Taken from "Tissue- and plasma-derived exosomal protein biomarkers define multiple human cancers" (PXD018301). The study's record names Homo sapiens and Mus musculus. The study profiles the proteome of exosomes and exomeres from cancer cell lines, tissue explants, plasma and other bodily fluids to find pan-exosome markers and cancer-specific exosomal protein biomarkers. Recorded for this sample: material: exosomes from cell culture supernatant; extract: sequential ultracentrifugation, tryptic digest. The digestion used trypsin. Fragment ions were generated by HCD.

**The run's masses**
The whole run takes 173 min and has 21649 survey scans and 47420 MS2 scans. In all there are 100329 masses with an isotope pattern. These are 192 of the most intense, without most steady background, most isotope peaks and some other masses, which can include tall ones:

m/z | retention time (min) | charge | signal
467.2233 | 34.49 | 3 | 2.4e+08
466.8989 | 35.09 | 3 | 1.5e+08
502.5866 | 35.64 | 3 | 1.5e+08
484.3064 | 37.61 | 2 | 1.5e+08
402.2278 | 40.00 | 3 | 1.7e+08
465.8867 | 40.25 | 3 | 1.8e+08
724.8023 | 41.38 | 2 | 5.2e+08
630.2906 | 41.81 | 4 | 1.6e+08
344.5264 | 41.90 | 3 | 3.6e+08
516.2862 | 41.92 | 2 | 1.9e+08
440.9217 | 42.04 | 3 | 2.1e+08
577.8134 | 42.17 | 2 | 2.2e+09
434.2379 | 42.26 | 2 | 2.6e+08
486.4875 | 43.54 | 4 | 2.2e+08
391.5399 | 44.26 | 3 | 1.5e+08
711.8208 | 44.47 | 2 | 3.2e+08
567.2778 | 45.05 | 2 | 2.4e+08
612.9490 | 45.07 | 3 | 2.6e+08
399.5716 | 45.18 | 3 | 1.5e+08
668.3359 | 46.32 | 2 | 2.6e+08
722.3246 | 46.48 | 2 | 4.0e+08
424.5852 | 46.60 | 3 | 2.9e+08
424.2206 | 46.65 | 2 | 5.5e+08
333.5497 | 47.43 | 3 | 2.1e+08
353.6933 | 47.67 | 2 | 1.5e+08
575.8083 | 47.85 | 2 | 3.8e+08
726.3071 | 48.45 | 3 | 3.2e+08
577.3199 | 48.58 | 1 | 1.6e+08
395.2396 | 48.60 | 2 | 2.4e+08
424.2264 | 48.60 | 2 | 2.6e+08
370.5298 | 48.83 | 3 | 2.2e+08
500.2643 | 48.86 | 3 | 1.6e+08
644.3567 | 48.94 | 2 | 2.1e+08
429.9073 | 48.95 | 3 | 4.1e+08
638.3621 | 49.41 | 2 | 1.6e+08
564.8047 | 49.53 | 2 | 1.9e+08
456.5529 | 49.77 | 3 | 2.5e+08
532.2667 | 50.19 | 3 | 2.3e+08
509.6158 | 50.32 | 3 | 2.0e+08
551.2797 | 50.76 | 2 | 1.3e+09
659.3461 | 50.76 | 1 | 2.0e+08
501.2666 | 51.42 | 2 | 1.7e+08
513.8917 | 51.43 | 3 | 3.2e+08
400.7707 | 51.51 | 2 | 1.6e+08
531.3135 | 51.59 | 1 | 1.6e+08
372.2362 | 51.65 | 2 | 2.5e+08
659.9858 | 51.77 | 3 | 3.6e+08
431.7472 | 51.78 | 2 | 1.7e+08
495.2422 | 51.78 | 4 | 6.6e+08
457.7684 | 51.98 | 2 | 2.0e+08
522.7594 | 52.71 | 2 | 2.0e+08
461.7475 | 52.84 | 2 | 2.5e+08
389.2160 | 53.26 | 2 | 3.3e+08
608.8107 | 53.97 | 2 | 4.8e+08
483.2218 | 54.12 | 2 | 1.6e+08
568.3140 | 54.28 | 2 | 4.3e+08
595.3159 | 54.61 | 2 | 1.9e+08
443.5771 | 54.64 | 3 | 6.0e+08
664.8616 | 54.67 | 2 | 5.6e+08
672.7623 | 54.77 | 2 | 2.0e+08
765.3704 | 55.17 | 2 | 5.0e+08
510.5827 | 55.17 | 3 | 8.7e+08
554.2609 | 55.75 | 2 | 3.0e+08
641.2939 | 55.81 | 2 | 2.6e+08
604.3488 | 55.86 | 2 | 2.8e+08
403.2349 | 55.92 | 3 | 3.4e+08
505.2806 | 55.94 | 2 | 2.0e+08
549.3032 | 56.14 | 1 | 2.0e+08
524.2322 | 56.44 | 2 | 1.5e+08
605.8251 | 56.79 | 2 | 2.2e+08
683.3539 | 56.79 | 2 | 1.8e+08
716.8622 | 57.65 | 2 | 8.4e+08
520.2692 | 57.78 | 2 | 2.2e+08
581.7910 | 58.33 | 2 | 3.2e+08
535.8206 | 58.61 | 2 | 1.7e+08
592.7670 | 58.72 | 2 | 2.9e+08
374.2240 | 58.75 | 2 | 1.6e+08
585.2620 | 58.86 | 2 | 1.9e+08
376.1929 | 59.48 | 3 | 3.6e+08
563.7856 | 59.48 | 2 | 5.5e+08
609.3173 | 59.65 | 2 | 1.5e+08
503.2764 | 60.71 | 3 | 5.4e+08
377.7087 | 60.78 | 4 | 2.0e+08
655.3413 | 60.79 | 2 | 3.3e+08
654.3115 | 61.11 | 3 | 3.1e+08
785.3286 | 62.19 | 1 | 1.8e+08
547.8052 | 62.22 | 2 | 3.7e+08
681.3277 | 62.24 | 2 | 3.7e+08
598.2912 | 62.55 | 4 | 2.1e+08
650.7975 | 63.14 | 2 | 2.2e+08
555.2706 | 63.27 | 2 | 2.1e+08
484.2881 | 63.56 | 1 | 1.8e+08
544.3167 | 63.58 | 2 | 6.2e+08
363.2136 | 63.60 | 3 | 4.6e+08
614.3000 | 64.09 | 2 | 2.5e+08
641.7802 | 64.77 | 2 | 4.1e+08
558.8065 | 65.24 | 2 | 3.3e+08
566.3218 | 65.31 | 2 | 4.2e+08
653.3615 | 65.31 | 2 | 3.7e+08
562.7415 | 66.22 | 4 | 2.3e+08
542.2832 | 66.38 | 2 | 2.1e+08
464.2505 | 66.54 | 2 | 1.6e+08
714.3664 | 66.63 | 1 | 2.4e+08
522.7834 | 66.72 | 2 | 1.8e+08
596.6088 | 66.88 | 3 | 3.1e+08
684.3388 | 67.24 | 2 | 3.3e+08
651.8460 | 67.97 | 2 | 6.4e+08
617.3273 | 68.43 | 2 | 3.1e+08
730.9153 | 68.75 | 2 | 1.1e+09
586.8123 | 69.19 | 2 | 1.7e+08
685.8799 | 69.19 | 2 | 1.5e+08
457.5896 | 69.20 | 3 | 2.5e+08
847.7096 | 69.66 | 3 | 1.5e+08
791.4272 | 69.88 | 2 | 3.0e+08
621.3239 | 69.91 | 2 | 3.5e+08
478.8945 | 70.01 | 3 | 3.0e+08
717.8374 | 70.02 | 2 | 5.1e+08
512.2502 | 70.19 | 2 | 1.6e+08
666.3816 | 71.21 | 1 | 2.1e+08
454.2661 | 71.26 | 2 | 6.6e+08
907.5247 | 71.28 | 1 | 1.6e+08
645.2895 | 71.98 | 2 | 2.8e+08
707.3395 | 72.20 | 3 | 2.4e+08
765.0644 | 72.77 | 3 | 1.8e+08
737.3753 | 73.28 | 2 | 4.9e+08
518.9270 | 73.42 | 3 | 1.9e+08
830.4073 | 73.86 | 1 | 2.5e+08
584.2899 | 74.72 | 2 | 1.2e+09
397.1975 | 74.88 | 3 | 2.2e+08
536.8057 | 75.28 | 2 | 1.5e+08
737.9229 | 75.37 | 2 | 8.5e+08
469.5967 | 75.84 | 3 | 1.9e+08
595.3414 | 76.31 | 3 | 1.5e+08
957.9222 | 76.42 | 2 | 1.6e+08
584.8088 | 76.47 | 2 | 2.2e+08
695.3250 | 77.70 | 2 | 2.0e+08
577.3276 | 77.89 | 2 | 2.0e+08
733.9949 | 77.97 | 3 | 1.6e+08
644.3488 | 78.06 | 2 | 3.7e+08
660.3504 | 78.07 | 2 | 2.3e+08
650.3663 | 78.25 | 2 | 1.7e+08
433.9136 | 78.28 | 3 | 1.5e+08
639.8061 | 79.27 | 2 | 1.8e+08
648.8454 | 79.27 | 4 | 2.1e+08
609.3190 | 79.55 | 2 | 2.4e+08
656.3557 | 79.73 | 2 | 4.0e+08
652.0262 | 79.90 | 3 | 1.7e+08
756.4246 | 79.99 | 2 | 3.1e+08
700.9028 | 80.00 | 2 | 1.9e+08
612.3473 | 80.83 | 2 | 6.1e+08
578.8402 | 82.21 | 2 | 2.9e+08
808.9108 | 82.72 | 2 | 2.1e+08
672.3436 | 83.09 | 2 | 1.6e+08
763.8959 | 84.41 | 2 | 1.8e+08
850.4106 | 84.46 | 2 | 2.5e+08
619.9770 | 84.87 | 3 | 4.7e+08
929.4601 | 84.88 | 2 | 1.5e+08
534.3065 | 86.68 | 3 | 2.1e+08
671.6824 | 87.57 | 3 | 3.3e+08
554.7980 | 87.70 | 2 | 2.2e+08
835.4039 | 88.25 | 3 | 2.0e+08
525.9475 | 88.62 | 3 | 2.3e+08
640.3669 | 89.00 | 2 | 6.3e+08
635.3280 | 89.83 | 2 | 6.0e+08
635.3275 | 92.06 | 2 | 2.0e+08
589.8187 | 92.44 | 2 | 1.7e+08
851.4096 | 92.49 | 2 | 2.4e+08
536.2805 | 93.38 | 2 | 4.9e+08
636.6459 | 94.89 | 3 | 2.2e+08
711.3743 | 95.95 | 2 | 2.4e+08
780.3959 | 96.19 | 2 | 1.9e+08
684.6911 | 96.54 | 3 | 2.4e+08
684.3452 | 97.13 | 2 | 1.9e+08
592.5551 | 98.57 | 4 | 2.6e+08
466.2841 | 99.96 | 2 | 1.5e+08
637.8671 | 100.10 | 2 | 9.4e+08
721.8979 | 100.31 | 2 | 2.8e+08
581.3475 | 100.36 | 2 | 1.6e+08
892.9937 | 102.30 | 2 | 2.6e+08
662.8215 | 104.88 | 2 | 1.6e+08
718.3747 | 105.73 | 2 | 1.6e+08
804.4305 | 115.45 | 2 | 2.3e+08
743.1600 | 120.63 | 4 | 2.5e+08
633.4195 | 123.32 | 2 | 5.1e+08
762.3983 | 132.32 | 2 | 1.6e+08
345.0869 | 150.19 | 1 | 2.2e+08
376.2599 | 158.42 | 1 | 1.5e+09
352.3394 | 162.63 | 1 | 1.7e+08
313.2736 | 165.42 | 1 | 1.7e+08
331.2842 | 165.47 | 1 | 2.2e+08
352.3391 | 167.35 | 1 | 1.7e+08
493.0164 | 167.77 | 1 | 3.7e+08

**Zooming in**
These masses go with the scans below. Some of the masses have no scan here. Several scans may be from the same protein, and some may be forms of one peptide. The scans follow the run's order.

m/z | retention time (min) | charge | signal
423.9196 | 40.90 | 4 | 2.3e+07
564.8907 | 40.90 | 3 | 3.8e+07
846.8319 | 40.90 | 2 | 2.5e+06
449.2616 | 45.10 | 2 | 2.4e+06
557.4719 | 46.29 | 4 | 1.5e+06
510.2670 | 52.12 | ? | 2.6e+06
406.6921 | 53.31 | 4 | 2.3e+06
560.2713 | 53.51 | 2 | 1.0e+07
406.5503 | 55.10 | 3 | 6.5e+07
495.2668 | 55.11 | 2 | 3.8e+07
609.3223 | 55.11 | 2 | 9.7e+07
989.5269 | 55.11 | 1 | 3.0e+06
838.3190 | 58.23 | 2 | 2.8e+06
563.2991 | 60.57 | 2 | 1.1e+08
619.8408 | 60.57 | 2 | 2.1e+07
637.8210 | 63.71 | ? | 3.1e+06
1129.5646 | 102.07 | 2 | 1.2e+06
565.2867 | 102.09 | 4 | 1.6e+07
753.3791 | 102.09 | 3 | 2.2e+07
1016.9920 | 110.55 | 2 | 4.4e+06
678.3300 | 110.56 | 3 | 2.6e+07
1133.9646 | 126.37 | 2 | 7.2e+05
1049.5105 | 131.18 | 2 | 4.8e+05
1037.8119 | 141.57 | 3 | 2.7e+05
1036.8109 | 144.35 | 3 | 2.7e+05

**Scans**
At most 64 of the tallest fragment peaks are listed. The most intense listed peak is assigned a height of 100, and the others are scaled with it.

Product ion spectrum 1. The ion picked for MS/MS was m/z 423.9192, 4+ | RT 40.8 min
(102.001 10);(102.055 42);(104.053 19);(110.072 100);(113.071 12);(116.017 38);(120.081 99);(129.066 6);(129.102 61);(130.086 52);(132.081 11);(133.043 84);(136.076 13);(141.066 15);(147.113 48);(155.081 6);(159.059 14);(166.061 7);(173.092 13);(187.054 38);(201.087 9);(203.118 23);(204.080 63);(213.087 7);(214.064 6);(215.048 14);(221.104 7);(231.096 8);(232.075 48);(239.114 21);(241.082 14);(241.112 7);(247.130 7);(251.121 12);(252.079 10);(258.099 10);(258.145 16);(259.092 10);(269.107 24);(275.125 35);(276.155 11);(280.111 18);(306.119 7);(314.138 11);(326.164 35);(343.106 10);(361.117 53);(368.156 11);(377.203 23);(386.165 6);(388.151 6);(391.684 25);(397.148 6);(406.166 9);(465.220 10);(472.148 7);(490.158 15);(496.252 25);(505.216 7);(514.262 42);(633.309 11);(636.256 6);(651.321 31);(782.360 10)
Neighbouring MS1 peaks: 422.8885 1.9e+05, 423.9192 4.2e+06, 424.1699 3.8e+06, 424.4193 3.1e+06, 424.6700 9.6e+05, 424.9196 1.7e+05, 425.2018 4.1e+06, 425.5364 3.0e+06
Suggested sequence: C(+57.02)AEENC(+57.02)FMHHTEK (near certain, 99%)
Protein: Complement C3 (C3, Q2UVX4, Bos taurus), a common contaminant
Ions assigned:
  102.06 imm. E
  104.05 imm. M
  110.07 imm. H
  120.08 imm. F
  129.10 y(1)-H2O
  130.09 y(1)-NH3
  133.04 a(1)
  147.11 y(1)
  173.09 internal-AE-CO
  201.09 internal-AE
  204.08 a(2)
  213.09 internal-TE-H2O
  214.06 b(2)-H2O
  221.10 internal-HT-H2O
  231.10 internal-TE
  232.08 b(2)
  239.11 internal-HT
  241.08 internal-EE-H2O
  241.11 internal-MH-CO
  247.13 internal-HH-CO
  258.15 y(2)-H2O
  259.09 internal-EE
  269.11 internal-MH
  275.13 internal-HH
  276.16 y(2)
  326.16 y(5)++
  343.11 b(3)-H2O
  361.12 b(3)
  368.16 internal-HTE
  377.20 y(3)
  391.68 y(6)++
  406.17 internal-MHH
  465.22 y(7)++
  472.15 b(4)-H2O
  490.16 b(4)
  496.25 y(4)-H2O
  505.22 internal-HHTE
  514.26 y(4)
  633.31 y(5)-H2O
  651.32 y(5)
  782.36 y(6)

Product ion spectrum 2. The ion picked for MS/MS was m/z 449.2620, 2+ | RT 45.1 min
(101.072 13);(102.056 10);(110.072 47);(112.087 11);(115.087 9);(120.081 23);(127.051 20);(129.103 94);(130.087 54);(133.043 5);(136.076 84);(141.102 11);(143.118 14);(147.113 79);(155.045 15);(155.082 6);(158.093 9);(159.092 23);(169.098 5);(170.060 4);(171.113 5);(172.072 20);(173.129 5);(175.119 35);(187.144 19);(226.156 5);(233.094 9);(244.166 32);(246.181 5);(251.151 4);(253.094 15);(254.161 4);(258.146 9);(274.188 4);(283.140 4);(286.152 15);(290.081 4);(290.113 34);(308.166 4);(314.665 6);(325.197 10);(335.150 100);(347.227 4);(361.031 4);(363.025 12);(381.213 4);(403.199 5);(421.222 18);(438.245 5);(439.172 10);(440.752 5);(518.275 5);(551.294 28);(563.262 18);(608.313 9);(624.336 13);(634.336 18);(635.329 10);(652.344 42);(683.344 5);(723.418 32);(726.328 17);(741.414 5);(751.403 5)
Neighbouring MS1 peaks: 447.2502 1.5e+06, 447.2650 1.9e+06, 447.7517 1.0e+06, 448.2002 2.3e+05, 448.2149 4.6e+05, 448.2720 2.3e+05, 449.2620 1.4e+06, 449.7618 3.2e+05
Suggested sequence: RPAPETVK (near certain, 99%)
Protein: Complement C3 (C3, Q2UVX4, Bos taurus), a common contaminant
Ions assigned:
  102.06 imm. E
  112.09 imm. R-NH3
  129.10 y(1)-H2O
  130.09 y(1)-NH3
  147.11 y(1)
  246.18 y(2)
  254.16 b(2)
  308.17 b(3)-NH3
  325.20 b(3)
  347.23 y(3)
  440.75 precursor-NH3++
  551.29 b(5)
  634.34 b(6)-H2O
  652.34 b(6)
  723.42 a(7)
  741.41 y(7)
  751.40 b(7)

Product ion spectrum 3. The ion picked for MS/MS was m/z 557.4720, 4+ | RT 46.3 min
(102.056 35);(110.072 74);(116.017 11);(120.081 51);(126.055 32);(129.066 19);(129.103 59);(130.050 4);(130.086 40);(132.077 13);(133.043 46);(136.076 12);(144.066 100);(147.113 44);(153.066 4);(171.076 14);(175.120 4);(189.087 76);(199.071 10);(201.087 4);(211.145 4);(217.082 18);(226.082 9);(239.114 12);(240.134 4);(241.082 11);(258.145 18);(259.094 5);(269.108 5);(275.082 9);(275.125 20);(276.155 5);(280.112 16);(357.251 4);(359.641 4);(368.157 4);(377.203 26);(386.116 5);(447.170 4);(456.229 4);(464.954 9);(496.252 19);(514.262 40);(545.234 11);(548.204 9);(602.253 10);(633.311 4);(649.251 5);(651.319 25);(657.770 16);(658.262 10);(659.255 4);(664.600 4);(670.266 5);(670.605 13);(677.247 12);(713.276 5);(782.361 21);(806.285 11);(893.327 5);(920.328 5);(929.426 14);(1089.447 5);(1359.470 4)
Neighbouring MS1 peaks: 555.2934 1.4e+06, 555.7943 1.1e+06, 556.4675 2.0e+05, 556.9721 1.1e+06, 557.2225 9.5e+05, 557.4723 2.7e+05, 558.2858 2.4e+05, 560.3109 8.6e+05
Suggested sequence: DTC(+57.02)RC(+57.02)AEENC(+57.02)FMHHTEK at M+2 (near certain, 99%)
Protein: Complement C3 (C3, Q2UVX4, Bos taurus), a common contaminant
Ions assigned:
  102.06 imm. E
  110.07 imm. H
  120.08 imm. F
  129.10 y(1)-H2O
  130.09 y(1)-NH3
  133.04 imm. C(cam)
  147.11 y(1)
  189.09 a(2)
  199.07 b(2)-H2O
  201.09 internal-AE
  217.08 b(2)
  239.11 internal-HT
  241.08 internal-EE-H2O
  258.15 y(2)-H2O
  259.09 internal-EE
  269.11 internal-MH
  275.08 internal-NC(+57.02)
  275.13 internal-HH
  276.16 y(2)
  368.16 internal-HTE
  377.20 y(3)
  447.17 b(7)++
  496.25 y(4)-H2O
  514.26 y(4)
  545.23 y(8)++
  548.20 internal-C(+57.02)RC(+57.02)A
  602.25 y(9)++
  633.31 y(5)-H2O
  651.32 y(5)
  657.77 y(10)-H2O++
  658.26 y(10)-NH3++
  670.27 y(15)+++
  670.61 y(15)+++ iso1
  782.36 y(6)
  893.33 b(7)
  929.43 y(7)

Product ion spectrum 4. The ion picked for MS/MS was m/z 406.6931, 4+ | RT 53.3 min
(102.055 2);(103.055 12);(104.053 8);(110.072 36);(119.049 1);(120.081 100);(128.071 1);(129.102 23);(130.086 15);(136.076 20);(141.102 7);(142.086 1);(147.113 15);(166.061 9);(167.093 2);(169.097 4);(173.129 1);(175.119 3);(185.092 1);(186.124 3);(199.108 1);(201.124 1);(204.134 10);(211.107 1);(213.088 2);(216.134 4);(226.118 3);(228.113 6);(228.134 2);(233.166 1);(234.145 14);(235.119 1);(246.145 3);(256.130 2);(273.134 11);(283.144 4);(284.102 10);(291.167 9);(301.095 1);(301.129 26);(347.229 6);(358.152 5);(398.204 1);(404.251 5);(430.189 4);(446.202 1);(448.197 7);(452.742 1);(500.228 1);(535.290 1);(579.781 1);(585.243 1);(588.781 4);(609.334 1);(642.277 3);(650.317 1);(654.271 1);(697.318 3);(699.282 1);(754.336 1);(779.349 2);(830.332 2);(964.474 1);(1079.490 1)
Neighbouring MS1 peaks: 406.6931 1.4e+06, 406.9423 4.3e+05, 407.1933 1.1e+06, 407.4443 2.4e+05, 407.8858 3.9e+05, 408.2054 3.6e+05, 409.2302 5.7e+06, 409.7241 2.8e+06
Suggested sequence: FYHPDK(+57.02)EDGMLSK (toss-up, 55%) or FYHPD(+57.02)KEDGMLSK (long shot, 10%) or FYHPDKE(+57.02)DGMLSK (long shot, 10%) or another sequence or form (long shot, 25%)
Protein: Complement C3 (C3, Q2UVX4, Bos taurus), a common contaminant, if the peptide is right
Ions assigned (top candidate):
  102.06 imm. E
  104.05 imm. M
  110.07 imm. H
  120.08 imm. F
  129.10 y(1)-H2O
  130.09 y(1)-NH3
  136.08 imm. Y
  147.11 y(1)
  173.13 internal-LS-CO
  185.09 internal-PD-CO
  201.12 internal-LS
  213.09 internal-PD
  216.13 y(2)-H2O
  234.15 y(2)
  235.12 internal-HP
  273.13 internal-YH-CO
  283.14 a(2)
  301.13 internal-YH
  347.23 y(3)
  398.20 internal-PDK(+57.02)
  430.19 b(3)-H2O
  448.20 b(3)
  535.29 y(5)
  579.78 y(10)-H2O++
  588.78 y(10)++
  650.32 y(6)
  964.47 y(8)
  1079.49 y(9)

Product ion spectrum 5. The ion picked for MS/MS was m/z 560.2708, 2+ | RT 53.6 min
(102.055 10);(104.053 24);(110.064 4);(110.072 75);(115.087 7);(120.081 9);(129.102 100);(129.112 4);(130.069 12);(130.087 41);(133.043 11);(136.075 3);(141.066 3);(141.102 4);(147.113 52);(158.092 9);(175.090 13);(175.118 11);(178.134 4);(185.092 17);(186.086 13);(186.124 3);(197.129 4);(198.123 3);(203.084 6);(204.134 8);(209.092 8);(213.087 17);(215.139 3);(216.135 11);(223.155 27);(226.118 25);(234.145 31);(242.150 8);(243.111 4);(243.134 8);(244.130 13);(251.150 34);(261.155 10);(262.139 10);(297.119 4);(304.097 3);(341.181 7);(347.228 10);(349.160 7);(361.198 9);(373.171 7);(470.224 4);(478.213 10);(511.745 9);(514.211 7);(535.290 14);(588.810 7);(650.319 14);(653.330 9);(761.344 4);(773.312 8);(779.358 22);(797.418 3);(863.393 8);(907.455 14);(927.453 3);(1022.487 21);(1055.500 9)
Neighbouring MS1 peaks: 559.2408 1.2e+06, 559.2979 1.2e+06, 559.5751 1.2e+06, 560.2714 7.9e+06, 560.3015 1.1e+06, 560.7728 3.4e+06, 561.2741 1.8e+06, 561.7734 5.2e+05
Suggested sequence: PDKEDGMLSK (near certain, 99%)
Protein: Complement C3 (C3, Q2UVX4, Bos taurus), a common contaminant
Ions assigned:
  102.06 imm. E
  104.05 imm. M
  129.10 y(1)-H2O
  130.09 y(1)-NH3
  147.11 y(1)
  185.09 a(2)
  213.09 b(2)
  216.14 y(2)-H2O
  234.15 y(2)
  304.10 internal-DGM
  341.18 b(3)
  347.23 y(3)
  373.17 internal-DKE
  470.22 b(4)
  478.21 b(9)-H2O++
  511.75 y(9)++
  535.29 y(5)
  650.32 y(6)
  761.34 y(7)-H2O
  773.31 b(7)
  779.36 y(7)
  907.46 y(8)
  1022.49 y(9)

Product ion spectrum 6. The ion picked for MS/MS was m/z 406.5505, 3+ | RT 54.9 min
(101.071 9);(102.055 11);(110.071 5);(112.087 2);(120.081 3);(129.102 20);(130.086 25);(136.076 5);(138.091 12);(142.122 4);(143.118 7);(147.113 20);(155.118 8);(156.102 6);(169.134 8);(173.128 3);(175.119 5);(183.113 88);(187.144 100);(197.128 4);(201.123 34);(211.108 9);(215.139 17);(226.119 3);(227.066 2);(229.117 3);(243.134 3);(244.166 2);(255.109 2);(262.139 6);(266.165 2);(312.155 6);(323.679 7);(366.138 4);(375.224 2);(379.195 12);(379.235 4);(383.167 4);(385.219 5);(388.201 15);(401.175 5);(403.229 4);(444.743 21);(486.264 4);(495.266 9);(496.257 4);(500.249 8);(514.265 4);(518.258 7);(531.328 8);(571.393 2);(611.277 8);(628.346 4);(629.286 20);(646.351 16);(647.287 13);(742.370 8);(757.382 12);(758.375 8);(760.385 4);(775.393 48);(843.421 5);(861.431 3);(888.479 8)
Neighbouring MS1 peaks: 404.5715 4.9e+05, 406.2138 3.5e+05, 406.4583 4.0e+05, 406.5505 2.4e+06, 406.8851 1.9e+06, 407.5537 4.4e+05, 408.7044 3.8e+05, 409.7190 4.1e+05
Suggested sequence: EVTLEDRLDK (near certain, 99%)
Protein: Complement C3 (C3, Q2UVX4, Bos taurus), a common contaminant
Ions assigned:
  102.06 a(1)
  112.09 imm. R-NH3
  129.10 y(1)-H2O
  130.09 y(1)-NH3
  147.11 y(1)
  187.14 internal-TL-CO
  197.13 internal-TL-H2O
  201.12 a(2)
  211.11 b(2)-H2O
  215.14 internal-TL
  229.12 b(2)
  243.13 internal-LE
  262.14 y(2)
  266.17 y(4)++
  312.16 b(3)-H2O
  323.68 y(5)++
  375.22 y(3)
  379.20 y(6)-H2O++
  383.17 internal-EDR-H2O
  385.22 internal-DRL
  388.20 y(6)++
  401.18 internal-EDR
  444.74 y(7)++
  486.26 y(8)-H2O++
  495.27 y(8)++
  500.25 internal-DRLD
  514.27 internal-LEDR
  531.33 y(4)
  628.35 y(5)-H2O
  646.35 y(5)
  757.38 y(6)-H2O
  758.38 y(6)-NH3
  775.39 y(6)
  843.42 b(7)
  888.48 y(7)

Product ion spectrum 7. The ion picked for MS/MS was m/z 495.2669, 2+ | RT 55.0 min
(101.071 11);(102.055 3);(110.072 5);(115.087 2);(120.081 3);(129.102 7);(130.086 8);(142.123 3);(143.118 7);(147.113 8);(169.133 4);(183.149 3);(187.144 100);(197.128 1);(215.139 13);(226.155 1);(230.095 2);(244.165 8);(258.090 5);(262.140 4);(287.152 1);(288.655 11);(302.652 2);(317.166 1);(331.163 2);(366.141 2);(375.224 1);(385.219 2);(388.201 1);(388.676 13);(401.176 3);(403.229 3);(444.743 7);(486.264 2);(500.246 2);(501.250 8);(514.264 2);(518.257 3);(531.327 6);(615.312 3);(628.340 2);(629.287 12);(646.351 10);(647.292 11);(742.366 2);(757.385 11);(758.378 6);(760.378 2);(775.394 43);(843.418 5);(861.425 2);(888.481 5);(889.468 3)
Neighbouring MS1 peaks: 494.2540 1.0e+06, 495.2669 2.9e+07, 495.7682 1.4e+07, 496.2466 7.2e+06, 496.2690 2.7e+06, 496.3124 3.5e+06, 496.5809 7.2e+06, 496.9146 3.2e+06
Relative to scan 6, this peptide measures about 228.11 Da lighter. The two peak together, so the shorter may have broken off the longer in the ion source. Shared peaks include scan 6's y(2), y(3), y(4), y(5), y(6), y(6)++, y(7) and y(7)++. Shifted by that mass: scan 6's b(7) to 615.31 (b(5) here).
Suggested sequence: TLEDRLDK (near certain, 99%)
Protein: Complement C3 (C3, Q2UVX4, Bos taurus), a common contaminant
Ions assigned:
  102.06 imm. E
  129.10 y(1)-H2O
  130.09 y(1)-NH3
  147.11 y(1)
  187.14 a(2)
  197.13 b(2)-H2O
  215.14 b(2)
  262.14 y(2)
  375.22 y(3)
  385.22 internal-DRL
  388.20 y(6)++
  401.18 internal-EDR
  444.74 y(7)++
  486.26 precursor-H2O++
  500.25 internal-DRLD
  514.26 internal-LEDR
  531.33 y(4)
  615.31 b(5)
  628.34 y(5)-H2O
  646.35 y(5)
  757.39 y(6)-H2O
  775.39 y(6)
  843.42 b(7)
  888.48 y(7)

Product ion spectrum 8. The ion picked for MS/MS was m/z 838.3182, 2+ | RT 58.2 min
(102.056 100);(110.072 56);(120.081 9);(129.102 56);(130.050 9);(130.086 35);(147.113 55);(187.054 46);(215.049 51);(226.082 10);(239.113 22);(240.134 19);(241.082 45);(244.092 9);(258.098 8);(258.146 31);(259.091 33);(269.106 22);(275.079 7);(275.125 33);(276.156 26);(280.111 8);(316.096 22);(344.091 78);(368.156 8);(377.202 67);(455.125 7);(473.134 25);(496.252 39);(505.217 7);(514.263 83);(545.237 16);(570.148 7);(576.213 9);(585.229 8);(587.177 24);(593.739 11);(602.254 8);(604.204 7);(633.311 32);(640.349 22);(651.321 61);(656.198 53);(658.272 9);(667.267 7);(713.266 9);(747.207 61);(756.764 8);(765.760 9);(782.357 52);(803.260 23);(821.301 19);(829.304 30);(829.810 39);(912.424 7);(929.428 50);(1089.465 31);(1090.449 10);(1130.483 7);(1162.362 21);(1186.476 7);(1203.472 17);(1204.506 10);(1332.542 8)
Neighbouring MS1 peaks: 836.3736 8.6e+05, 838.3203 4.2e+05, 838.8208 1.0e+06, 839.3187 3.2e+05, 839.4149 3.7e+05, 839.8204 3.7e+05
Relative to scan 1, this peptide measures about 17.03 Da lighter. Recurring here: that scan's y(1), y(2), y(3), y(4), y(5) and y(6). Shifted by that mass: that scan's b(2) to 215.05, b(3) to 344.09, b(4) to 473.13.
Suggested sequence: C(+39.99)AEENC(+57.02)FMHHTEK (likely, 75%) or another sequence or form (long shot, 25%)
Protein: Complement C3 (C3, Q2UVX4, Bos taurus), a common contaminant, if the peptide is right
Ions assigned:
  102.06 imm. E
  110.07 imm. H
  120.08 imm. F
  129.10 y(1)-H2O
  130.09 y(1)-NH3
  147.11 y(1)
  187.05 a(2)
  215.05 b(2)
  226.08 internal-EN-H2O
  239.11 internal-HT
  241.08 internal-EE-H2O
  244.09 internal-EN
  258.15 y(2)-H2O
  259.09 internal-EE
  269.11 internal-MH
  275.08 internal-NC(+57.02)
  275.13 internal-HH
  276.16 y(2)
  316.10 a(3)
  344.09 b(3)
  368.16 internal-HTE
  377.20 y(3)
  455.13 b(4)-H2O
  473.13 b(4)
  496.25 y(4)-H2O
  505.22 internal-HHTE
  514.26 y(4)
  545.24 y(8)++
  570.15 b(5)-NH3
  587.18 b(5)
  593.74 y(9)-NH3++
  602.25 y(9)++
  633.31 y(5)-H2O
  651.32 y(5)
  747.21 b(6)
  782.36 y(6)
  829.30 precursor-H2O++
  829.81 precursor-NH3++
  929.43 y(7)
  1089.47 y(8)
  1186.48 y(9)-NH3
  1332.54 y(10)

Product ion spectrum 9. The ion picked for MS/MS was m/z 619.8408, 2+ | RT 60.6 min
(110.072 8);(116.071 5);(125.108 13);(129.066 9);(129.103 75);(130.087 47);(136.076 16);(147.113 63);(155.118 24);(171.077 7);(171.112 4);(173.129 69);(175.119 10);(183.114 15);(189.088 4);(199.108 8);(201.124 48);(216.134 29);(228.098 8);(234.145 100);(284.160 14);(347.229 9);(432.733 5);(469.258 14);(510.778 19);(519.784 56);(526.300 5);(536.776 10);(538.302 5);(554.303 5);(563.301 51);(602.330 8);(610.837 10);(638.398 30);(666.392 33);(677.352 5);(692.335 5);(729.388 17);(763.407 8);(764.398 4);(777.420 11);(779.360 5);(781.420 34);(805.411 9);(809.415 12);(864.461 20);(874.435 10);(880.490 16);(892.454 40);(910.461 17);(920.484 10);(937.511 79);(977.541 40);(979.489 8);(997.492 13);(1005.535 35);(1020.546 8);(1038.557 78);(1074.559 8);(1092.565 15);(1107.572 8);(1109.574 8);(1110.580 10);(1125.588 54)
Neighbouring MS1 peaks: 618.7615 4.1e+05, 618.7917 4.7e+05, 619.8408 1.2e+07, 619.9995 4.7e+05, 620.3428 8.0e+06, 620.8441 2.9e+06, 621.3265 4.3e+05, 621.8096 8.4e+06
Suggested sequence: LSTGVDRYISK (near certain, 99%)
Protein: Complement C3 (C3, Q2UVX4, Bos taurus), a common contaminant
Ions assigned:
  129.10 y(1)-H2O
  130.09 y(1)-NH3
  136.08 imm. Y
  147.11 y(1)
  171.08 internal-ST-H2O
  173.13 a(2)
  183.11 b(2)-H2O
  189.09 internal-ST
  201.12 b(2)
  216.13 y(2)-H2O
  234.15 y(2)
  284.16 b(3)-H2O
  347.23 y(3)
  469.26 y(8)++
  510.78 y(9)-H2O++
  519.78 y(9)++
  563.30 y(10)++
  610.84 precursor-H2O++
  666.39 y(5)
  729.39 b(7)
  763.41 y(6)-H2O
  764.40 y(6)-NH3
  781.42 y(6)
  864.46 a(8)
  874.44 b(8)-H2O
  880.49 y(7)
  892.45 b(8)
  920.48 y(8)-NH3
  937.51 y(8)
  977.54 a(9)
  1005.54 b(9)
  1020.55 y(9)-H2O
  1038.56 y(9)
  1074.56 b(10)-H2O
  1092.57 b(10)
  1107.57 y(10)-H2O
  1125.59 y(10)

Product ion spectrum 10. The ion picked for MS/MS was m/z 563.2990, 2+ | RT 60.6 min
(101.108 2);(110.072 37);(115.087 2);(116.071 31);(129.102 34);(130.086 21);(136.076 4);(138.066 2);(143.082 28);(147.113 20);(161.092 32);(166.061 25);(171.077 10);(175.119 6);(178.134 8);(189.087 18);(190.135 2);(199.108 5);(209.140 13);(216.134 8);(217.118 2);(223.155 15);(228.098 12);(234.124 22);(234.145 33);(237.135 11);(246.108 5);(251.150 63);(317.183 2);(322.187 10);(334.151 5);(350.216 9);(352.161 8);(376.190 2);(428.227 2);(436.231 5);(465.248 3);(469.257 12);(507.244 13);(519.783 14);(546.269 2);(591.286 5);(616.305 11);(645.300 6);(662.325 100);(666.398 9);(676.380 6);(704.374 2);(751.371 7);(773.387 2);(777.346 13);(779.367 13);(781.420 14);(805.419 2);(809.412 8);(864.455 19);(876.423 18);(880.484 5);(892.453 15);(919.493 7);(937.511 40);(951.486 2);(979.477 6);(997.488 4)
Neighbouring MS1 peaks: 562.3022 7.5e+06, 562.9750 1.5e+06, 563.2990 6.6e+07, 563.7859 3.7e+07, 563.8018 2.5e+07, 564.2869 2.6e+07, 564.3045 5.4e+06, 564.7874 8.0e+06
Compared with scan 9, the neutral mass is about 113.08 Da lighter. The two peak together, so the shorter may have broken off the longer in the ion source. Recurring here: scan 9's y(1), y(2), y(5), y(6), y(7), y(8), y(8)++ and y(9)++. Moved by the same mass: scan 9's b(7) to 616.31 (b(6) here), b(8) to 779.37 (b(7) here), b(9) to 892.45 (b(8) here), b(10) to 979.48 (b(9) here).
Suggested sequence: STGVDRYISK (near certain, 99%)
Protein: Complement C3 (C3, Q2UVX4, Bos taurus), a common contaminant
Ions assigned:
  101.11 imm. K
  129.10 y(1)-H2O
  130.09 y(1)-NH3
  136.08 imm. Y
  147.11 y(1)
  161.09 a(2)
  171.08 b(2)-H2O
  189.09 b(2)
  216.13 y(2)-H2O
  217.12 y(2)-NH3
  228.10 b(3)-H2O
  234.15 y(2)
  246.11 b(3)
  428.23 internal-GVDR
  469.26 y(8)++
  519.78 y(9)++
  616.31 b(6)
  666.40 y(5)
  751.37 a(7)
  779.37 b(7)
  781.42 y(6)
  864.46 a(8)
  880.48 y(7)
  892.45 b(8)
  919.49 y(8)-H2O
  937.51 y(8)
  951.49 a(9)
  979.48 b(9)

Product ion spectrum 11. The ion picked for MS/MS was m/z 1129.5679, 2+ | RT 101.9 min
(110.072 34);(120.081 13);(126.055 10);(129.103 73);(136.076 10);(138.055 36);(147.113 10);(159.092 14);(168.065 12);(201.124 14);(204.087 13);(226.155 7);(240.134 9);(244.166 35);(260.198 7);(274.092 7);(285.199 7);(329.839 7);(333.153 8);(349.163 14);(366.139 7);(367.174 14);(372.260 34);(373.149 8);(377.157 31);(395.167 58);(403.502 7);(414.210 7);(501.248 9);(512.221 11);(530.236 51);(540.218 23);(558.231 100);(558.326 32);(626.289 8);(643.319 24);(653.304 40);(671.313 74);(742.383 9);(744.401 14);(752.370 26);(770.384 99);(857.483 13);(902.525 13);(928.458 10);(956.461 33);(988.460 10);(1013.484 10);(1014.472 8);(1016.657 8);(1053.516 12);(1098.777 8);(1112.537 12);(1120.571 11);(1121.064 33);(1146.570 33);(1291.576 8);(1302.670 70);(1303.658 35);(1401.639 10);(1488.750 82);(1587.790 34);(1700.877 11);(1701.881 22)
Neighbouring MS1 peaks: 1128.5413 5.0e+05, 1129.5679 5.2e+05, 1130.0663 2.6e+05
Suggested sequence: EGAHYLVWGVSSDLWGEKPK (near certain, 99%)
Protein: Complement C3 (C3, Q2UVX4, Bos taurus), a common contaminant
Ions assigned:
  110.07 imm. H
  129.10 y(1)-H2O
  136.08 imm. Y
  147.11 y(1)
  159.09 imm. W
  226.16 y(2)-H2O
  244.17 y(2)
  367.17 a(4)
  372.26 y(3)
  373.15 internal-WGE
  377.16 b(4)-H2O
  395.17 b(4)
  414.21 internal-HYL
  501.25 internal-WGEK
  530.24 a(5)
  540.22 b(5)-H2O
  558.23 b(5)
  558.33 y(5)
  643.32 y(12)-NH3++
  653.30 b(6)-H2O
  671.31 b(6)
  742.38 a(7)
  744.40 y(6)
  752.37 b(7)-H2O
  770.38 b(7)
  857.48 y(7)
  956.46 b(8)
  1013.48 b(9)
  1112.54 b(10)
  1120.57 precursor-H2O++
  1121.06 precursor-NH3++
  1146.57 y(10)
  1302.67 y(12)
  1401.64 b(13)
  1488.75 y(13)
  1587.79 y(14)
  1700.88 y(15)

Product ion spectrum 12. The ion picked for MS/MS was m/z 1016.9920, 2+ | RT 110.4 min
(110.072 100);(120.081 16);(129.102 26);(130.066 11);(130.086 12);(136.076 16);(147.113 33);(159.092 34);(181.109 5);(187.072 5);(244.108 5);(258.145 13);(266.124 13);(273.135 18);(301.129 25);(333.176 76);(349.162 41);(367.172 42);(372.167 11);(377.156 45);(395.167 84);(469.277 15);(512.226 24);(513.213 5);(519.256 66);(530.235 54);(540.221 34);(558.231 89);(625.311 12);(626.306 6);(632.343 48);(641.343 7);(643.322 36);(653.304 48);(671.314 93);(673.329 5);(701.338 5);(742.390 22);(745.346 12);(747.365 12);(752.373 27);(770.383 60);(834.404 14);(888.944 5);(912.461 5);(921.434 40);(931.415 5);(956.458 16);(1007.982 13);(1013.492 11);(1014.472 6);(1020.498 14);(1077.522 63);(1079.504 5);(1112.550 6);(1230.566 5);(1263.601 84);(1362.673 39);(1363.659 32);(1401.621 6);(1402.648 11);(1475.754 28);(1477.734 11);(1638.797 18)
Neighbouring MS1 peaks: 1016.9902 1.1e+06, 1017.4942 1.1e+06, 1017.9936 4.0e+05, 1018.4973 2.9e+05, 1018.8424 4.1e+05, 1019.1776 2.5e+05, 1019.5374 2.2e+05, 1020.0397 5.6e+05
Relative to scan 11, the neutral mass is about 225.15 Da lighter. The peaks in common include scan 11's b(5), b(6), b(7), b(8), b(9), b(10), b(13) and y(1). Moved by the same mass: that scan's y(5) to 333.18 (y(3) here), y(6) to 519.26 (y(4) here), y(7) to 632.34 (y(5) here), y(10) to 921.43 (y(8) here), y(12) to 1077.52 (y(10) here).
Suggested sequence: EGAHYLVWGVSSDLWGEK (near certain, 99%)
Protein: Complement C3 (C3, Q2UVX4, Bos taurus), a common contaminant
Ions assigned:
  110.07 imm. H
  129.10 y(1)-H2O
  130.09 y(1)-NH3
  136.08 imm. Y
  147.11 y(1)
  159.09 imm. W
  187.07 b(2)
  244.11 internal-WG
  258.15 y(2)-H2O
  266.12 internal-GAH
  273.14 internal-HY-CO
  301.13 internal-HY
  333.18 y(3)
  367.17 a(4)
  372.17 internal-AHY
  377.16 b(4)-H2O
  395.17 b(4)
  519.26 y(4)
  530.24 a(5)
  540.22 b(5)-H2O
  558.23 b(5)
  632.34 y(5)
  643.32 a(6)
  653.30 b(6)-H2O
  671.31 b(6)
  673.33 y(12)-NH3++
  701.34 b(13)++
  742.39 a(7)
  747.37 y(6)
  752.37 b(7)-H2O
  770.38 b(7)
  834.40 y(7)
  921.43 y(8)
  956.46 b(8)
  1007.98 precursor-H2O++
  1013.49 b(9)
  1020.50 y(9)
  1077.52 y(10)
  1112.55 b(10)
  1263.60 y(11)
  1362.67 y(12)
  1401.62 b(13)
  1475.75 y(13)
  1638.80 y(14)

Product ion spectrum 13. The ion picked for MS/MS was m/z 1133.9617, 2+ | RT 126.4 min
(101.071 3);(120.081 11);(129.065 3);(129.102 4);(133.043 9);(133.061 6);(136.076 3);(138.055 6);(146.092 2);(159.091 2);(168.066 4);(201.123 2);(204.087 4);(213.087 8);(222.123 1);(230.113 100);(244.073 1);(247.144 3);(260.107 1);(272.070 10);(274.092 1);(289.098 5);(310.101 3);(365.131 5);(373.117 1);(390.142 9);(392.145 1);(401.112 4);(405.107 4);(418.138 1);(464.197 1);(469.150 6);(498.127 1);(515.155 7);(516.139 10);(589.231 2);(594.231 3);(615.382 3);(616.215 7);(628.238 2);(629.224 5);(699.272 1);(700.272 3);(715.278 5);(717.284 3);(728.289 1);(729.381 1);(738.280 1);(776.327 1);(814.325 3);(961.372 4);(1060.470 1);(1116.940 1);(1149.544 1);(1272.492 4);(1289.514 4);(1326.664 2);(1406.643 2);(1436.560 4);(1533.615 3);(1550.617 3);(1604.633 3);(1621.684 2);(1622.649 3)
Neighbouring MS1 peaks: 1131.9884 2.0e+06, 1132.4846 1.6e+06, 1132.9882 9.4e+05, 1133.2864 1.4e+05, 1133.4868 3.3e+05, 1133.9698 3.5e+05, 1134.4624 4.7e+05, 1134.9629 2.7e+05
Suggested sequence: unassigned

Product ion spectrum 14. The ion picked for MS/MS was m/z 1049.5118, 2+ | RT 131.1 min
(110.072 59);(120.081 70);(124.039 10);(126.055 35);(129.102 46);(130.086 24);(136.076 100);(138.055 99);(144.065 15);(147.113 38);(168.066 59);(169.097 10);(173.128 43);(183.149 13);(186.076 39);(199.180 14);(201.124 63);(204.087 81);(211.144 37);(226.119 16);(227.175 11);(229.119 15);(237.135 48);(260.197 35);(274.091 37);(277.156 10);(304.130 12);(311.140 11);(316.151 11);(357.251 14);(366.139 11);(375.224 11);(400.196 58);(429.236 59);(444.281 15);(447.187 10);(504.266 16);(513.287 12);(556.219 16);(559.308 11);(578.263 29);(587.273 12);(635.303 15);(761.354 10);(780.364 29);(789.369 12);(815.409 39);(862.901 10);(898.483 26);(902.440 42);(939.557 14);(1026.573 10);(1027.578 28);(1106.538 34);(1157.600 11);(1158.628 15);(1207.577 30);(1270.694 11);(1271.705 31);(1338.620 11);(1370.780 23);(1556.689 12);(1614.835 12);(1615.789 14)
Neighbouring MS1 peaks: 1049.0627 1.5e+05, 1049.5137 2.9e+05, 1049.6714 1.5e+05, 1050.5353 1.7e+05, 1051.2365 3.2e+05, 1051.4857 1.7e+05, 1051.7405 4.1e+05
Suggested sequence: SILDISMMTGFSPDVEDLK (near certain, 99%)
Protein: Complement C3 (C3, Q2UVX4, Bos taurus), a common contaminant
Ions assigned:
  120.08 imm. F
  129.10 y(1)-H2O
  130.09 y(1)-NH3
  147.11 y(1)
  173.13 a(2)
  201.12 b(2)
  260.20 y(2)
  316.15 internal-DIS
  375.22 y(3)
  429.24 b(4)
  447.19 internal-DISM
  504.27 y(4)
  815.41 y(7)
  902.44 y(8)
  1106.54 y(10)
  1207.58 y(11)
  1338.62 y(12)
  1556.69 y(14)

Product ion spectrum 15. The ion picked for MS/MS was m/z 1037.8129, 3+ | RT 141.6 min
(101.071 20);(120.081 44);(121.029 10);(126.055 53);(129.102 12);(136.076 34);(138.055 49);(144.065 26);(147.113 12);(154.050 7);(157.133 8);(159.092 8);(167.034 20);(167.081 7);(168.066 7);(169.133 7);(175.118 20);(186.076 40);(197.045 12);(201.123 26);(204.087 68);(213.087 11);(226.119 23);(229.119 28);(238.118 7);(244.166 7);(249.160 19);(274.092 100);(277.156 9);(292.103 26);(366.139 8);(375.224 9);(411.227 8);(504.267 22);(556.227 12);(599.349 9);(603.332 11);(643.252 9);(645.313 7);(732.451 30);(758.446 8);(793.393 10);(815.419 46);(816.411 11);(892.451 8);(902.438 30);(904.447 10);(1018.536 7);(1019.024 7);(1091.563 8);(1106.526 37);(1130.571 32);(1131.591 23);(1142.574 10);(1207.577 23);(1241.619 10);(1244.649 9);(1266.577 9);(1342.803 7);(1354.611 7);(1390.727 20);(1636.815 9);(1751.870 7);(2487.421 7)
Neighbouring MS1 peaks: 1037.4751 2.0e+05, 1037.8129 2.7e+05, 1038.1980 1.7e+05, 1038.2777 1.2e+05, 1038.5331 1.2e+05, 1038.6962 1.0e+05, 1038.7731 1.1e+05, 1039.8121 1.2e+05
Suggested sequence: YLGDQDATMSILDISMM(+15.99)TGFSPDVEDLK at M+3 (likely, 80%) or YLGDQDATMSILDISM(+15.99)MTGFSPDVEDLK at M+3 (long shot, 5%) or another sequence or form (long shot, 15%)
Protein: Complement C3 (C3, Q2UVX4, Bos taurus), a common contaminant
Ions assigned (top candidate):
  101.07 imm. Q
  120.08 imm. F
  129.10 y(1)-H2O
  136.08 imm. Y
  147.11 y(1)
  249.16 a(2)
  277.16 b(2)
  375.22 y(3)
  504.27 y(4)
  556.23 internal-PDVED
  603.33 y(5)
  815.42 y(7)
  902.44 y(8)
  1106.53 y(10)
  1207.58 y(11)
  1266.58 y(23)++
  1354.61 y(12)

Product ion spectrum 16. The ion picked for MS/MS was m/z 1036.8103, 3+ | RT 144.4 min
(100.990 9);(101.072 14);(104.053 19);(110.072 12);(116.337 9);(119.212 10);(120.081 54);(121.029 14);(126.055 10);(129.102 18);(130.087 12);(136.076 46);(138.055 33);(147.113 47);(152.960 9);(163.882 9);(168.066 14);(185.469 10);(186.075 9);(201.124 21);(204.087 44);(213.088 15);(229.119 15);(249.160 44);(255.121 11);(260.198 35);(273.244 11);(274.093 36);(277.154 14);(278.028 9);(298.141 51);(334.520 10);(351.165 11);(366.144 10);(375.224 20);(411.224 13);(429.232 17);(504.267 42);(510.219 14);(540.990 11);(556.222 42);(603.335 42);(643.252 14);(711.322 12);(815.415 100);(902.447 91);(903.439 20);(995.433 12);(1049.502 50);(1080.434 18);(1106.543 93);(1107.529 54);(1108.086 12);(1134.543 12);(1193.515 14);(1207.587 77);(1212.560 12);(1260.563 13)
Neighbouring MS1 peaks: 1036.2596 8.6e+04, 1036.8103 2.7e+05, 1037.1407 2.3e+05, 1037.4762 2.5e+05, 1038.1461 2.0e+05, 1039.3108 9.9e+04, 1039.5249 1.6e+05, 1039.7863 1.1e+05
Relative to scan 14, the neutral mass is about 1010.40 Da heavier. Shared peaks include that scan's y(1), y(2), y(3), y(4), y(7), y(8), y(10) and y(11).
Suggested sequence: YLGDQDATM(+15.99)SILDISMMTGFSPDVEDLK (very likely, 85%) or another sequence or form (long shot, 15%)
Protein: Complement C3 (C3, Q2UVX4, Bos taurus), a common contaminant
Ions assigned:
  101.07 imm. Q
  104.05 imm. M
  120.08 imm. F
  129.10 y(1)-H2O
  130.09 y(1)-NH3
  136.08 imm. Y
  147.11 y(1)
  201.12 internal-SI
  213.09 internal-PD
  229.12 internal-LD
  249.16 a(2)
  260.20 y(2)
  277.15 b(2)
  375.22 y(3)
  429.23 internal-SILD
  504.27 y(4)
  556.22 internal-PDVED
  603.34 y(5)
  815.42 y(7)
  902.45 y(8)
  1080.43 b(10)-H2O
  1106.54 y(10)
  1193.52 b(11)-H2O
  1207.59 y(11)

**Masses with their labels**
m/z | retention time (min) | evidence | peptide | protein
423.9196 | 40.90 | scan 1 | C(+57.02)AEENC(+57.02)FMHHTEK | C3 of Bos taurus, a contaminant
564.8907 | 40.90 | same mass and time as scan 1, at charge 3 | C(+57.02)AEENC(+57.02)FMHHTEK | C3 of Bos taurus, a contaminant
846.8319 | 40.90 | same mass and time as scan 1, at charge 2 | C(+57.02)AEENC(+57.02)FMHHTEK | C3 of Bos taurus, a contaminant
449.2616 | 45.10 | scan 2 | RPAPETVK | C3 of Bos taurus, a contaminant
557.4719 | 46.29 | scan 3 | DTC(+57.02)RC(+57.02)AEENC(+57.02)FMHHTEK at M+2 | C3 of Bos taurus, a contaminant
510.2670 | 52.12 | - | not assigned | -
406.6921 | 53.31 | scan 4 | FYHPDK(+57.02)EDGMLSK (uncertain) | C3 of Bos taurus, a contaminant, if the peptide is right
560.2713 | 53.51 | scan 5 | PDKEDGMLSK | C3 of Bos taurus, a contaminant
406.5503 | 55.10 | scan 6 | EVTLEDRLDK | C3 of Bos taurus, a contaminant
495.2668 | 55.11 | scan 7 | TLEDRLDK | C3 of Bos taurus, a contaminant
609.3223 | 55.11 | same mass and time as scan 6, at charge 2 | EVTLEDRLDK | C3 of Bos taurus, a contaminant
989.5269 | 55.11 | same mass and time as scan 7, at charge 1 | TLEDRLDK | C3 of Bos taurus, a contaminant
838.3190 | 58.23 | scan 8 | C(+39.99)AEENC(+57.02)FMHHTEK (uncertain) | C3 of Bos taurus, a contaminant, if the peptide is right
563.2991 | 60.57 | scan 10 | STGVDRYISK | C3 of Bos taurus, a contaminant
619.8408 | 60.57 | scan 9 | LSTGVDRYISK | C3 of Bos taurus, a contaminant
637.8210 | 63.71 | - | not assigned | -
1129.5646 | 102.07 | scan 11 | EGAHYLVWGVSSDLWGEKPK | C3 of Bos taurus, a contaminant
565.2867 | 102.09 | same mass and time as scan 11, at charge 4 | EGAHYLVWGVSSDLWGEKPK | C3 of Bos taurus, a contaminant
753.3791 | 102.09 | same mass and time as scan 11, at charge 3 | EGAHYLVWGVSSDLWGEKPK | C3 of Bos taurus, a contaminant
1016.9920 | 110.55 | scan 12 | EGAHYLVWGVSSDLWGEK | C3 of Bos taurus, a contaminant
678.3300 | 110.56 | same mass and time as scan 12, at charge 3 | EGAHYLVWGVSSDLWGEK | C3 of Bos taurus, a contaminant
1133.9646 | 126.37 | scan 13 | not assigned | -
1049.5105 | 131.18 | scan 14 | SILDISMMTGFSPDVEDLK | C3 of Bos taurus, a contaminant
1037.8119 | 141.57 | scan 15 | YLGDQDATMSILDISMM(+15.99)TGFSPDVEDLK at M+3 (site uncertain) | C3 of Bos taurus, a contaminant
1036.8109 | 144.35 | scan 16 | YLGDQDATM(+15.99)SILDISMMTGFSPDVEDLK | C3 of Bos taurus, a contaminant

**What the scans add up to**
- Scans 1, 2, 3, 5, 6, 7, 9, 10, 11, 12, 14, 15 and 16: 12 peptides of Complement C3 (C3, Q2UVX4, Bos taurus), a common contaminant. These scans cover residues 1367-1374, 1391-1418, 1420-1430, 1493-1502, 1507-1533 and 1596-1615 of its 1661 residues. Scans 4 and 8 may belong here too.